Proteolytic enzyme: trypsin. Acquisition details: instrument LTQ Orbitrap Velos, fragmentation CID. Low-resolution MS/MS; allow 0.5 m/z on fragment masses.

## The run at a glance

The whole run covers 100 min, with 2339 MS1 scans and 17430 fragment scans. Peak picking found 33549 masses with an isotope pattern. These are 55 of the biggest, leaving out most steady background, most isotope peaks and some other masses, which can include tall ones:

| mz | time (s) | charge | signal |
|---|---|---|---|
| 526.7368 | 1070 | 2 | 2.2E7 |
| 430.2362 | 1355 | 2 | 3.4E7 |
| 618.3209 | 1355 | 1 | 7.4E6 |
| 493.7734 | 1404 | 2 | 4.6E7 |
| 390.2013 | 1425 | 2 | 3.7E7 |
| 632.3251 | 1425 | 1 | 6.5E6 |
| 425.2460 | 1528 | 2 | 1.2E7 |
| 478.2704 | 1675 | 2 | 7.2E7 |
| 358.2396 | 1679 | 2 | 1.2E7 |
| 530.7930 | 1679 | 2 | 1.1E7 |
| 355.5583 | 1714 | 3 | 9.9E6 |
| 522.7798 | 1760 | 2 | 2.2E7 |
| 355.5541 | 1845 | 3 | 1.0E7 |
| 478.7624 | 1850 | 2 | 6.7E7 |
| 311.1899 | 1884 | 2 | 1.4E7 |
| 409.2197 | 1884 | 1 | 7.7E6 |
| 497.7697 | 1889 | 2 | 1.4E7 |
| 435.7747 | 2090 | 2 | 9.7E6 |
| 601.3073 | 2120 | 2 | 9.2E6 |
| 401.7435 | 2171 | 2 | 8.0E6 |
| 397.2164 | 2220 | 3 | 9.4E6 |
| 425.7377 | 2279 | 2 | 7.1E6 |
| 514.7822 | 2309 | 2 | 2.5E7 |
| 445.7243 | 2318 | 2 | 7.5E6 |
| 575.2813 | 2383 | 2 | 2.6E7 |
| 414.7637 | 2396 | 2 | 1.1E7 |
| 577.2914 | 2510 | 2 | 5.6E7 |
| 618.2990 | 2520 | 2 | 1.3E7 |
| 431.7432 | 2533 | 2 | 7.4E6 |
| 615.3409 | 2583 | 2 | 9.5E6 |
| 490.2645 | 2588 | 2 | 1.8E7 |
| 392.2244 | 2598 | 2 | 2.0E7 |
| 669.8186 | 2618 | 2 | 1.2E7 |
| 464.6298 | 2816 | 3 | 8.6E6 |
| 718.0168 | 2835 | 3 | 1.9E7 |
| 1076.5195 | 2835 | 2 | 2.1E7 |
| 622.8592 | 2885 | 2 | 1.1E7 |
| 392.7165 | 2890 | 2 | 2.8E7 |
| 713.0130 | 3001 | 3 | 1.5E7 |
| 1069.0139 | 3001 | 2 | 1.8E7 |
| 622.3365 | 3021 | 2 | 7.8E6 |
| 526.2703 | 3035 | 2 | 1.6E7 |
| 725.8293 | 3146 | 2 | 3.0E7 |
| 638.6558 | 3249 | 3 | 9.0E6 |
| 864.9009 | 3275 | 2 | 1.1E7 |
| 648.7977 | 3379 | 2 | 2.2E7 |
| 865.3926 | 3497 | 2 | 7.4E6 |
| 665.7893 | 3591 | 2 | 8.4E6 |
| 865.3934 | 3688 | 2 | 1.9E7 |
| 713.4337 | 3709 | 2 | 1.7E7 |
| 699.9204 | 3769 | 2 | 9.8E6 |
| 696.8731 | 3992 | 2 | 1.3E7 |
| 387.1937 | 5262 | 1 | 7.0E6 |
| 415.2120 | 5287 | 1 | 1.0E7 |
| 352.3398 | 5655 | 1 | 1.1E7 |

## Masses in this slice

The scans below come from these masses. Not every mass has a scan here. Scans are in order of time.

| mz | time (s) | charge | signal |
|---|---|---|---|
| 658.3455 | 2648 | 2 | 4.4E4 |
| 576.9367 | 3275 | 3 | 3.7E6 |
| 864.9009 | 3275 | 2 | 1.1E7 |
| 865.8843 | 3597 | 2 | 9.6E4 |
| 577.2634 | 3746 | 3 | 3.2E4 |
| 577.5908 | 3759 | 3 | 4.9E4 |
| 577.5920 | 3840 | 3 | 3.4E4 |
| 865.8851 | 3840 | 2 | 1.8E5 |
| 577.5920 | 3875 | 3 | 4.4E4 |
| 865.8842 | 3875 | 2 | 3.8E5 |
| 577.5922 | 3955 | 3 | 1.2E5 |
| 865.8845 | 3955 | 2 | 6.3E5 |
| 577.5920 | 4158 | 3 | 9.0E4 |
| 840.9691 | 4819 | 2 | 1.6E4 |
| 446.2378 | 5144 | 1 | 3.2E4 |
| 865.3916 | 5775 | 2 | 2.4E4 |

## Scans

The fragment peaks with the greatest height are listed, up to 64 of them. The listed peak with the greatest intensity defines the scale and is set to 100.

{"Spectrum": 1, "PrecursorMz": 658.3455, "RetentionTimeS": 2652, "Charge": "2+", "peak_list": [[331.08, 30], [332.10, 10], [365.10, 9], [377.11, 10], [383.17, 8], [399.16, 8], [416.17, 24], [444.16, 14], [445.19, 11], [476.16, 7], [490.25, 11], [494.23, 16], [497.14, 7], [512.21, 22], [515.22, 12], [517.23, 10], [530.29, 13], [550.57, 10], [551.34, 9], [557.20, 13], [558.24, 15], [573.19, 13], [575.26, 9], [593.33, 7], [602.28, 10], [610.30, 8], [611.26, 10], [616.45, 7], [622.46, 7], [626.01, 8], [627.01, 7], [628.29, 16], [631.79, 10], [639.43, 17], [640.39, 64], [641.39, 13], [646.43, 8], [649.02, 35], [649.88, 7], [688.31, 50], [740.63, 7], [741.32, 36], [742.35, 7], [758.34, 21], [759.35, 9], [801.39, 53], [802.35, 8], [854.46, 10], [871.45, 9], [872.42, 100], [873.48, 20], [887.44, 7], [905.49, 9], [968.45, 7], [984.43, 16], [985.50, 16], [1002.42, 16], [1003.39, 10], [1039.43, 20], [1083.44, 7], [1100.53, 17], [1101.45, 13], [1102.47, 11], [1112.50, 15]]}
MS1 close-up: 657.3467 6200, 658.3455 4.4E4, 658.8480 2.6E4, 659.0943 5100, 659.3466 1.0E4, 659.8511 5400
Peptide: TNDIALDQIQGK
How sure: firm
Marked peaks: b_3+ at 331.08 | y_3+ at 332.10 | a_4+ at 416.17 | b_4+ at 444.16 | y_4+ at 445.19 | b_5-H2O+ at 497.14 | b_5+ at 515.22 | y_5+ at 573.19 | b_6-H2O+ at 610.30 | b_6-NH3+ at 611.26 | b_6+ at 628.29 | prec-H2O++ at 649.02 | y_6+ at 688.31 | y_7+ at 801.39 | y_7+ 13C at 802.35 | b_8+ at 871.45 | y_8+ at 872.42 | y_8+ 13C at 873.48 | y_9-NH3+ at 968.45 | b_9+ at 984.43 | y_9+ at 985.50 | y_10-NH3+ at 1083.44 | y_10+ at 1100.53 | y_10+ 13C at 1101.45 | b_10+ at 1112.50

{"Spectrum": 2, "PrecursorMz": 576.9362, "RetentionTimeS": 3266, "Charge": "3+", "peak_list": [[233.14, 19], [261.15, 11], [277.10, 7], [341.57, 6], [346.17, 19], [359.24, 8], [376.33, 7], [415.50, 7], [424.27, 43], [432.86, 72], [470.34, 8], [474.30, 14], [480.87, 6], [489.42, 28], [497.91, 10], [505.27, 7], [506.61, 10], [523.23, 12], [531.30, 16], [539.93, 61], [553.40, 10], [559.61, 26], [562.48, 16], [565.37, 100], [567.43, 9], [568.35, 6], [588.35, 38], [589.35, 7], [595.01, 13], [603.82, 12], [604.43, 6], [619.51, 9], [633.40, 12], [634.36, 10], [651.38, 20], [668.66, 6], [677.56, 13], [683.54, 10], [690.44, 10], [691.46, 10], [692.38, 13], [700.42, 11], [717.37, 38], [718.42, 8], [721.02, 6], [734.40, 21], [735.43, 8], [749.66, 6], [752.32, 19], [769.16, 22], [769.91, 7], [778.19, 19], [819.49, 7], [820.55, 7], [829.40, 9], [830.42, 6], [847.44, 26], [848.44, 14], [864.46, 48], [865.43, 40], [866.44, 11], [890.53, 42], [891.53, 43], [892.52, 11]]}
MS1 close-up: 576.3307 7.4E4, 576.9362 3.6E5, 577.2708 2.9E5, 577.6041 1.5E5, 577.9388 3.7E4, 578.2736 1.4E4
Peptide: SSNSFQTLFENQNGR
How sure: firm
Marked peaks: a_3+ at 261.15 | y_3+ at 346.17 | y_6++ or b_4-NH3+ at 359.24 | b_4+ at 376.33 | y_7++ at 432.86 | y_4+ at 474.30 | y_8++ at 489.42 | b_9-H2O++ at 497.91 | b_5-H2O+ at 505.27 | b_5+ at 523.23 | y_9++ at 539.93 | b_10-H2O++ at 562.48 | y_5+ at 588.35 | y_5+ 13C at 589.35 | y_10++ at 603.82 | b_11-H2O++ at 619.51 | b_6+ at 651.38 | y_11++ at 677.56 | b_12-H2O++ at 683.54 | b_12++ at 692.38 | y_6+ at 717.37 | y_6+ 13C at 718.42 | y_12++ at 721.02 | b_7-H2O+ at 734.40 | b_7-H2O+ 13C at 735.43 | b_7+ at 752.32 | y_13++ or b_14++ at 778.19 | b_8-H2O+ or y_7-NH3+ at 847.44 | y_7+ at 864.46

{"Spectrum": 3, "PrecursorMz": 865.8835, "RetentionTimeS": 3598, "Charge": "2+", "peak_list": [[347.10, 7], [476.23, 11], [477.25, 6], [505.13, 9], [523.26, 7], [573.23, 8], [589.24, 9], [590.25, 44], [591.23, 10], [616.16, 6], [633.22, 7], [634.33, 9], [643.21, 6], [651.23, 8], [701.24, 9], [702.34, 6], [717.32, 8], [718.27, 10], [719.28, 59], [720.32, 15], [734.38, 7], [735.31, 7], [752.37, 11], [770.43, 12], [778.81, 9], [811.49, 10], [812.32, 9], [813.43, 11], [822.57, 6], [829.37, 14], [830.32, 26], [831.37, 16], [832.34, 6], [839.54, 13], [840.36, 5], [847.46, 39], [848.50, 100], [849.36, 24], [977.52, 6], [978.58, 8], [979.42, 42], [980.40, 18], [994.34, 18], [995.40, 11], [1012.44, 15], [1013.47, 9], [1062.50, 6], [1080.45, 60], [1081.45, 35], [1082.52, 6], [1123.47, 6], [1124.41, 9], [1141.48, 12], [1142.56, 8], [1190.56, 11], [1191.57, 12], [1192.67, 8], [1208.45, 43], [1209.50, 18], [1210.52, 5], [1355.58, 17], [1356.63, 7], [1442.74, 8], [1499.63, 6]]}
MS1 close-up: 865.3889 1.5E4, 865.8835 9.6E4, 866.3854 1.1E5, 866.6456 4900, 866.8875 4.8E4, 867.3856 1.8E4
Compared with scan 2, the neutral mass is about 1.97 Da heavier. The peaks in common include scan 2's b_5+, b_6+ and b_7+.
Peptide: SSNSFQTLFENQ(deam)N(deam)GR
How sure: good
Close rivals: SSNSFQTLFEN(deam)QN(deam)GR (speculative)
Positional isomers that this scan does not fully resolve.
Marked peaks for the leading candidate: y_3+ at 347.10 | y_4+ at 476.23 | b_5-H2O+ at 505.13 | b_5+ at 523.26 | y_5-NH3+ at 573.23 | y_5+ at 590.25 | y_5+ 13C at 591.23 | b_6-H2O+ at 633.22 | b_6-NH3+ at 634.33 | b_6+ at 651.23 | y_6-H2O+ at 701.24 | y_6+ at 719.28 | y_6+ 13C at 720.32 | b_7-H2O+ at 734.38 | b_7+ at 752.37 | y_13++ at 778.81 | y_14-H2O++ at 813.43 | y_14++ at 822.57 | b_8-H2O+ at 847.46 | y_8+ at 979.42 | y_8+ 13C at 980.40 | b_9-H2O+ at 994.34 | b_9+ at 1012.44 | b_9+ 13C at 1013.47 | y_9-H2O+ at 1062.50 | y_9+ at 1080.45 | y_9+ 13C at 1081.45 | b_10-H2O+ at 1123.47 | b_10-NH3+ at 1124.41 | b_10+ at 1141.48 | b_10+ 13C at 1142.56 | y_10-H2O+ at 1190.56 | y_10-NH3+ at 1191.57 | y_10-NH3+ 13C at 1192.67 | y_10+ at 1208.45 | y_10+ 13C at 1209.50 | y_11+ at 1355.58 | y_12+ at 1442.74 | b_13+ at 1499.63

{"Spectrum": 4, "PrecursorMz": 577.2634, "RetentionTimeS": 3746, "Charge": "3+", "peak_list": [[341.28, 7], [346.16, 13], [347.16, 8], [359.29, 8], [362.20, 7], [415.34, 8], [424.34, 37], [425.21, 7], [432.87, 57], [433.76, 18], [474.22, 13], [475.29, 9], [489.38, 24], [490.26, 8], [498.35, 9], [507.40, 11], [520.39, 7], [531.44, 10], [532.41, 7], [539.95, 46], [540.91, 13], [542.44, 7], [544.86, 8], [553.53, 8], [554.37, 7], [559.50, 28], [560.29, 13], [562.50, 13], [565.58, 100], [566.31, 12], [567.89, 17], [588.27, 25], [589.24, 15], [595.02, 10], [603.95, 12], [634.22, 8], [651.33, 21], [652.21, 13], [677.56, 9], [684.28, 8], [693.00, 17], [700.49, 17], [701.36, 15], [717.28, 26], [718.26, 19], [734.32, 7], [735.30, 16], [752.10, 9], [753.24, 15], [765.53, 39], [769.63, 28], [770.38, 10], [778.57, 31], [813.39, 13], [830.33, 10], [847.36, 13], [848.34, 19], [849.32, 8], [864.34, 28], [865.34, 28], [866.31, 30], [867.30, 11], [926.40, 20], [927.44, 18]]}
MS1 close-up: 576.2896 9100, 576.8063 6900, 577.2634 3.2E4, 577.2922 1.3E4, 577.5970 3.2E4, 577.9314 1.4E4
Relative to scan 2, the neutral mass is about 0.98 Da heavier. The peaks in common include scan 2's y_5+, y_6+, y_7+, y_7++, y_8++, y_9++, y_10++ and y_11++.
Peptide: SSN(deam)SFQTLFENQNGR
How sure: fair
Close rivals: SSNSFQ(deam)TLFENQNGR (speculative)
Positional isomers that this scan does not fully resolve.
Marked peaks for the leading candidate: y_3+ at 346.16 | y_6++ at 359.29 | y_7++ at 432.87 | y_4+ at 474.22 | y_8++ at 489.38 | b_9-H2O++ at 498.35 | b_9++ at 507.40 | y_9++ at 539.95 | y_5+ at 588.27 | y_10++ at 603.95 | b_6-H2O+ at 634.22 | y_11++ at 677.56 | b_12++ at 693.00 | y_6+ at 717.28 | b_7+ at 753.24 | y_13++ or b_14++ at 778.57 | b_8-H2O+ at 848.34 | y_7+ at 864.34 | b_8+ at 866.31 | b_8+ 13C at 867.30

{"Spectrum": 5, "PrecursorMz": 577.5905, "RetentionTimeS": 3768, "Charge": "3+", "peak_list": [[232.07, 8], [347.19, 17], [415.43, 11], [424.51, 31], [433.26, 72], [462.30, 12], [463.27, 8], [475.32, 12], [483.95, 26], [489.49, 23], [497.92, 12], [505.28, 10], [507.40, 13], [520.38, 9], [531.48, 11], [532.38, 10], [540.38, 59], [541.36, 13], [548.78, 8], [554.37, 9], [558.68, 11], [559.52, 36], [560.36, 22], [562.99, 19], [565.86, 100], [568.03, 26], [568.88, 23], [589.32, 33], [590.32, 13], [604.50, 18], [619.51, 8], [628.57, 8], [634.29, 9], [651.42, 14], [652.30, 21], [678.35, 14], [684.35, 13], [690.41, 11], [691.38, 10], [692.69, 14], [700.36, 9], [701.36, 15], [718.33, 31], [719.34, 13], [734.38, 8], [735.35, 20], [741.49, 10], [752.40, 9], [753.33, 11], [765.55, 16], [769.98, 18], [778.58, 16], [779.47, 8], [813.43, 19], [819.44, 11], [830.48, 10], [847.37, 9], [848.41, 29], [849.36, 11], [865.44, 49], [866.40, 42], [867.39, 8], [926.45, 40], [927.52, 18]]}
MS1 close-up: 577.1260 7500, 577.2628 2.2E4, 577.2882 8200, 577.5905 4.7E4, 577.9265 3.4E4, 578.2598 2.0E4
Peptide: SSNSFQ(deam)TLFENQN(deam)GR
How sure: good
Close rivals: SSN(deam)SFQTLFENQN(deam)GR (speculative)
Positional isomers that this scan does not fully resolve.
Marked peaks for the leading candidate: y_2+ at 232.07 | y_3+ at 347.19 | y_7++ at 433.26 | y_4+ at 475.32 | b_5-H2O+ at 505.28 | b_9++ at 507.40 | y_9++ at 540.38 | y_5+ at 589.32 | y_5+ 13C at 590.32 | b_6-H2O+ at 634.29 | b_6+ at 652.30 | y_11++ at 678.35 | y_6-H2O+ at 700.36 | y_6-NH3+ at 701.36 | y_6+ at 718.33 | y_6+ 13C at 719.34 | b_7-H2O+ at 735.35 | b_7+ at 753.33 | b_14-H2O++ or y_13-H2O++ at 769.98 | b_8-H2O+ or y_7-NH3+ at 848.41 | y_7+ at 865.44

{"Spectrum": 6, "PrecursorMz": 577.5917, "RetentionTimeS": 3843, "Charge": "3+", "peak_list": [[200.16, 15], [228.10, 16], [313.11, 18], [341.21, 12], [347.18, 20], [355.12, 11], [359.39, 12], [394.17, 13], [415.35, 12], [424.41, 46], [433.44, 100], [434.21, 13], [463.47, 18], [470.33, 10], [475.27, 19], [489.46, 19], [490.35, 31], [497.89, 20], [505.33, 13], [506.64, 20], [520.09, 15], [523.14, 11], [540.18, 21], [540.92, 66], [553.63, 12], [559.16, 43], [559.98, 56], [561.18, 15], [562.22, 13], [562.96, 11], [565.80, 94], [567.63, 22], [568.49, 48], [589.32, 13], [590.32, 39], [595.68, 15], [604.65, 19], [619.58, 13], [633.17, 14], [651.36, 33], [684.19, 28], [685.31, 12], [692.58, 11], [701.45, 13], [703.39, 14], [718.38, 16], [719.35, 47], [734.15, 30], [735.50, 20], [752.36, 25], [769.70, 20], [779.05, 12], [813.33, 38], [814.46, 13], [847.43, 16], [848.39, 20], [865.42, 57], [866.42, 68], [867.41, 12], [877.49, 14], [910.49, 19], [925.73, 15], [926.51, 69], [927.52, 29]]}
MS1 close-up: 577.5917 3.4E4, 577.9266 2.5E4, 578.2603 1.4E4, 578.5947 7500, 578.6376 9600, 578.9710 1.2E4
Same neutral mass as scan 3, in a different charge state, but 4 min later. A modification may sit on another residue here, which would move the fragments between the two sites. Recurring here: scan 3's b_6+, b_7+, y_3+, y_5+ and y_6+.
Peptide: SSNSFQTLFEN(deam)QN(deam)GR
How sure: good
Close rivals: SSNSFQTLFENQ(deam)N(deam)GR (speculative)
Positional isomers that this scan does not fully resolve.
Marked peaks for the leading candidate: y_3+ at 347.18 | b_8-H2O++ at 424.41 | b_8++ at 433.44 | y_4+ at 475.27 | y_8++ at 490.35 | b_9-H2O++ at 497.89 | y_9++ at 540.92 | y_5+ at 590.32 | b_6+ at 651.36 | y_6+ at 719.35 | b_7+ at 752.36 | y_13++ or b_14++ at 779.05 | b_8-H2O+ at 847.43 | b_8+ at 865.42 | y_7+ at 866.42 | y_7+ 13C at 867.41

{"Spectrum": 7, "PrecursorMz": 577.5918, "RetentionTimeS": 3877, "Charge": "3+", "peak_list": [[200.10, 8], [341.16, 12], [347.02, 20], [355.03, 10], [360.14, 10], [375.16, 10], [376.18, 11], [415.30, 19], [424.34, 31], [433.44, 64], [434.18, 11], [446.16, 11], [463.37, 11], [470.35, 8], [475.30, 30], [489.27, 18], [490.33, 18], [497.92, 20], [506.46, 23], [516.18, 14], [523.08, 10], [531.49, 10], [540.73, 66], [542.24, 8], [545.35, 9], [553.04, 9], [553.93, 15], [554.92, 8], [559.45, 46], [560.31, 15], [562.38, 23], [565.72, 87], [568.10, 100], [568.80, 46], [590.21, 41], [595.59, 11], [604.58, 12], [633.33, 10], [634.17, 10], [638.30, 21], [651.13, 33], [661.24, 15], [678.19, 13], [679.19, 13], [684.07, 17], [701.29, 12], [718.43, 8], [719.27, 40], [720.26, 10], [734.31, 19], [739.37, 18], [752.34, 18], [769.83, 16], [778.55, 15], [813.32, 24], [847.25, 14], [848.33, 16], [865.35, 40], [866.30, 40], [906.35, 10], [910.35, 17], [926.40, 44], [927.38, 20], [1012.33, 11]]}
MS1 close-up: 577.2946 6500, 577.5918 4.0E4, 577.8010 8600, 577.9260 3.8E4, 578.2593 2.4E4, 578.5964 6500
The same precursor as scan 6. The peaks in common include scan 6's b_8+, y_3+, y_4+, y_5+, y_6+, y_7+, y_8++ and y_9++.
Peptide: SSNSFQTLFEN(deam)QN(deam)GR
How sure: good
Marked peaks: y_3+ at 347.02 | y_6++ at 360.14 | b_4+ at 376.18 | b_8-H2O++ at 424.34 | y_7++ at 434.18 | y_4+ at 475.30 | y_8++ at 490.33 | b_5+ at 523.08 | y_9++ at 540.73 | b_10-H2O++ at 562.38 | y_5+ at 590.21 | b_6+ at 651.13 | y_11++ at 678.19 | y_6+ at 719.27 | y_6+ 13C at 720.26 | b_7-H2O+ at 734.31 | b_7+ at 752.34 | b_14-H2O++ or y_13-H2O++ at 769.83 | y_7-H2O+ or b_8-NH3+ at 848.33 | b_8+ at 865.35 | y_7+ at 866.30 | b_9+ at 1012.33

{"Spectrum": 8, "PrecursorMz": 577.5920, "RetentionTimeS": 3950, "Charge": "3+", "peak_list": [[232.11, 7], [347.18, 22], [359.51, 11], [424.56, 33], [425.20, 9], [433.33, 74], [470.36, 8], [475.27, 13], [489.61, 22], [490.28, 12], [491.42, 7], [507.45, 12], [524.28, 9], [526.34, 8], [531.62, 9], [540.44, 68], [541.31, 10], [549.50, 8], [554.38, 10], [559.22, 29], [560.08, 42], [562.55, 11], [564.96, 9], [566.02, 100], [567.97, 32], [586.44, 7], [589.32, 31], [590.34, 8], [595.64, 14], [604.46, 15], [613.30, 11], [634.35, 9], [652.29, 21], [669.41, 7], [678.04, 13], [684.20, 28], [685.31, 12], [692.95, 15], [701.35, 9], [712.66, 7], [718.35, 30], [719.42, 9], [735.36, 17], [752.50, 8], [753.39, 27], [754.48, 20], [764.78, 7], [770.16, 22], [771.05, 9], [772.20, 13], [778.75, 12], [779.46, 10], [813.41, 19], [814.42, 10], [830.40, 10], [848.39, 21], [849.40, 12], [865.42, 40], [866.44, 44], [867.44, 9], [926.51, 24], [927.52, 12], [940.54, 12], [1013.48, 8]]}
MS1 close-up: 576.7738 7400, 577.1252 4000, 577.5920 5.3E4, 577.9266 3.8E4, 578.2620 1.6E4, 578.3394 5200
The same precursor as scan 7. A modification may sit on another residue here, which would move the fragments between the two sites. Recurring here: that scan's y_3+, y_4+, y_9++ and y_11++.
Peptide: SSN(deam)SFQTLFENQN(deam)GR
How sure: good
Close rivals: SSNSFQ(deam)TLFENQN(deam)GR (speculative)
Positional isomers that this scan does not fully resolve.
Marked peaks for the leading candidate: y_2+ at 232.11 | y_3+ at 347.18 | y_7++ at 433.33 | y_4+ at 475.27 | b_9++ at 507.45 | b_5+ at 524.28 | y_9++ at 540.44 | y_5+ at 589.32 | y_5+ 13C at 590.34 | y_10++ at 604.46 | b_6+ at 652.29 | y_11++ at 678.04 | b_12++ at 692.95 | y_6-NH3+ at 701.35 | y_6+ at 718.35 | y_6+ 13C at 719.42 | b_7-H2O+ at 735.36 | b_7+ at 753.39 | y_13++ or b_14++ at 778.75 | b_8-H2O+ or y_7-NH3+ at 848.39 | y_7+ at 865.42 | b_8+ at 866.44 | b_8+ 13C at 867.44 | b_9+ at 1013.48

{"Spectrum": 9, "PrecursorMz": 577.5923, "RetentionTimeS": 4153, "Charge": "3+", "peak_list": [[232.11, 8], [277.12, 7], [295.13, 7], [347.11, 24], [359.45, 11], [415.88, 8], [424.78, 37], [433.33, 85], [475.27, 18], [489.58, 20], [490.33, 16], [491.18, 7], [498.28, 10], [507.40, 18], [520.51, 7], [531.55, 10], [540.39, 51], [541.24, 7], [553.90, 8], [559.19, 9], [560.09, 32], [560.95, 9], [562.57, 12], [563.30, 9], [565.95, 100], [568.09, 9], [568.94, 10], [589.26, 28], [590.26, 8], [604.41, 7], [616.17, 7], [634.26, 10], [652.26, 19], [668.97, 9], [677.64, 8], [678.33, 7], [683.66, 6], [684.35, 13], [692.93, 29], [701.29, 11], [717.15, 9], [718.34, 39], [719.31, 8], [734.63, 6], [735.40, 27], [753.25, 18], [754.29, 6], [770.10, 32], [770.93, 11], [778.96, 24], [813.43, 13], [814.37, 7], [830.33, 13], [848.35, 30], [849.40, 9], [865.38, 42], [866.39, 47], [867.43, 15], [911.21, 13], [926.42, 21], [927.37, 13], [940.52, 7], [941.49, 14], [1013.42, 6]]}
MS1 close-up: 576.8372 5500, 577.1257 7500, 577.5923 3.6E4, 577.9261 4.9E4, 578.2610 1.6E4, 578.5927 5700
The same precursor as scan 8, but 3 min later. Recurring here: that scan's y_3+, y_4+, y_5+, y_6+, y_7+, y_7++, y_9++ and y_10++.
Peptide: SSN(deam)SFQTLFENQN(deam)GR
How sure: tentative
Close rivals: SSNSFQ(deam)TLFENQN(deam)GR (speculative)
Positional isomers that this scan does not fully resolve.
Marked peaks for the leading candidate: y_2+ at 232.11 | y_5++ at 295.13 | y_3+ at 347.11 | y_7++ at 433.33 | y_4+ at 475.27 | b_9-H2O++ at 498.28 | b_9++ at 507.40 | y_9++ at 540.39 | y_5+ at 589.26 | y_5+ 13C at 590.26 | y_10++ at 604.41 | b_6-H2O+ at 634.26 | b_6+ at 652.26 | y_11-H2O++ at 668.97 | b_12++ at 692.93 | y_6-NH3+ at 701.29 | y_6+ at 718.34 | y_6+ 13C at 719.31 | b_7+ at 753.25 | b_7+ 13C at 754.29 | b_14-H2O++ or y_13-H2O++ at 770.10 | y_13++ or b_14++ at 778.96 | b_8-H2O+ or y_7-NH3+ at 848.35 | y_7+ at 865.38 | b_8+ at 866.39 | b_8+ 13C at 867.43 | b_9+ at 1013.42

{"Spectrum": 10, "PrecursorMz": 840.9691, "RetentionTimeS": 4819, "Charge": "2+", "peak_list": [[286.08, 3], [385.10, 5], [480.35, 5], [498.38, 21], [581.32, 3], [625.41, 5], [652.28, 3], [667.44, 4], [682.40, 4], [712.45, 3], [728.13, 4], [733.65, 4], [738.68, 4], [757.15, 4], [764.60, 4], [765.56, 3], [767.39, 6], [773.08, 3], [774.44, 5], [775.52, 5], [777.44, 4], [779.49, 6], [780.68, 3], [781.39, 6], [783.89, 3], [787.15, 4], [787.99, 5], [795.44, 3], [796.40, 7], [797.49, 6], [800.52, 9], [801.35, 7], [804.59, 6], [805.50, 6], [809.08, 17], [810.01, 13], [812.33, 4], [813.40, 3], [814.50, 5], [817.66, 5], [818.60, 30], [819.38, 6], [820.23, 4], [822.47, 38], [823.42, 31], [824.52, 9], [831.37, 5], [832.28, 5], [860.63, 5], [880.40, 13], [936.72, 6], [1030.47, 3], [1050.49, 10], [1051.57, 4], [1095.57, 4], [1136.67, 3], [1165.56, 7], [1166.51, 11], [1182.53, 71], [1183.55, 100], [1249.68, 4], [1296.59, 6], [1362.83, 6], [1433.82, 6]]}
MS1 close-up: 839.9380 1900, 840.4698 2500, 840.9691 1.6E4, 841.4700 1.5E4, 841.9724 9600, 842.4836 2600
Peptide: VTALIPWVQQILANN(deam)
How sure: good
Close rivals: VTALIPWVQQILAN(deam)N (speculative)
Positional isomers that this scan does not fully resolve.
Marked peaks for the leading candidate: b_4+ at 385.10 | b_5-H2O+ at 480.35 | b_5+ at 498.38 | b_7+ at 781.39 | b_8+ at 880.40 | b_10+ at 1136.67 | y_10-H2O+ at 1165.56 | y_10-NH3+ at 1166.51 | y_10+ at 1183.55 | b_11+ at 1249.68 | y_11+ at 1296.59 | b_12+ at 1362.83 | b_13+ at 1433.82

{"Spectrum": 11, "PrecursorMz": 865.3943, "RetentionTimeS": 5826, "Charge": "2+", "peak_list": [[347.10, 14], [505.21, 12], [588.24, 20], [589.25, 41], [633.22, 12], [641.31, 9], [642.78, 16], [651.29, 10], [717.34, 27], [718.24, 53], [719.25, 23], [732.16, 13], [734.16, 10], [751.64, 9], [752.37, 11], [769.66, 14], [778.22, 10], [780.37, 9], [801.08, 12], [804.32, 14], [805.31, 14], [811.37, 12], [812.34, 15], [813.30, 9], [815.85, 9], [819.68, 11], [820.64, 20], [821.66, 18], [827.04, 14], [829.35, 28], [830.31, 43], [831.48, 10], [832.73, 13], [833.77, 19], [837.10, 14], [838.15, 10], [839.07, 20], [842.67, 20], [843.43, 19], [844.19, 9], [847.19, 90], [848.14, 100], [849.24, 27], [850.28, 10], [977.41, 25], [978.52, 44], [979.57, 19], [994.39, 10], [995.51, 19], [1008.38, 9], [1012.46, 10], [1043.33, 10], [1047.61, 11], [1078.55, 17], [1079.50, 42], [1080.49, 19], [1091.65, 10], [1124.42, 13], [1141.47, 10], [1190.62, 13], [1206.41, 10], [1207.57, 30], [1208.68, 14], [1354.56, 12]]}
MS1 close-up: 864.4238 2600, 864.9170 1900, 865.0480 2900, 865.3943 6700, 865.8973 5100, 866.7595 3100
Relative to scan 5, this peptide measures about 0.98 Da lighter. Recurring here: that scan's y_3+, y_5+ and y_6+.
Peptide: SSNSFQTLFENQN(deam)GR
How sure: good
Marked peaks: y_3+ at 347.10 | b_5-H2O+ at 505.21 | y_5+ at 589.25 | b_6-H2O+ at 633.22 | b_6+ at 651.29 | y_6+ at 718.24 | y_6+ 13C at 719.25 | b_7+ at 752.37 | y_8+ at 978.52 | y_8+ 13C at 979.57 | b_9-H2O+ at 994.39 | b_9-NH3+ at 995.51 | b_9+ at 1012.46 | y_9+ at 1079.50 | y_9+ 13C at 1080.49 | b_10-NH3+ at 1124.42 | b_10+ at 1141.47 | y_10+ at 1207.57 | y_10+ 13C at 1208.68 | y_11+ at 1354.56

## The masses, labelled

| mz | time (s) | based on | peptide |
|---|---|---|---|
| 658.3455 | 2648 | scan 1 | TNDIALDQIQGK |
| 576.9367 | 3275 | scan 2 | SSNSFQTLFENQNGR |
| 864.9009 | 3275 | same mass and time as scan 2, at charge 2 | SSNSFQTLFENQNGR |
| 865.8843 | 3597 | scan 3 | SSNSFQTLFENQ(deam)N(deam)GR (site uncertain) |
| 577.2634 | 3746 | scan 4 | SSN(deam)SFQTLFENQNGR (site uncertain) |
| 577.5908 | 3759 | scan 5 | SSNSFQ(deam)TLFENQN(deam)GR (site uncertain) |
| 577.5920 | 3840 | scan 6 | SSNSFQTLFEN(deam)QN(deam)GR (site uncertain) |
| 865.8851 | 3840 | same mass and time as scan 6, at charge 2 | SSNSFQTLFEN(deam)QN(deam)GR (site uncertain) |
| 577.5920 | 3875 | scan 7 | SSNSFQTLFEN(deam)QN(deam)GR |
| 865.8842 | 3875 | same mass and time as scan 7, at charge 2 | SSNSFQTLFEN(deam)QN(deam)GR |
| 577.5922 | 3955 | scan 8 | SSN(deam)SFQTLFENQN(deam)GR (site uncertain) |
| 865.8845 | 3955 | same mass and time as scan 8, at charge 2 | SSN(deam)SFQTLFENQN(deam)GR (site uncertain) |
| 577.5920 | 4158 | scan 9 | SSN(deam)SFQTLFENQN(deam)GR (site uncertain) |
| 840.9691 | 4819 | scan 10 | VTALIPWVQQILANN(deam) (site uncertain) |
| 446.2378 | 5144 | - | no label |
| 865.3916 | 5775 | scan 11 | SSNSFQTLFENQN(deam)GR |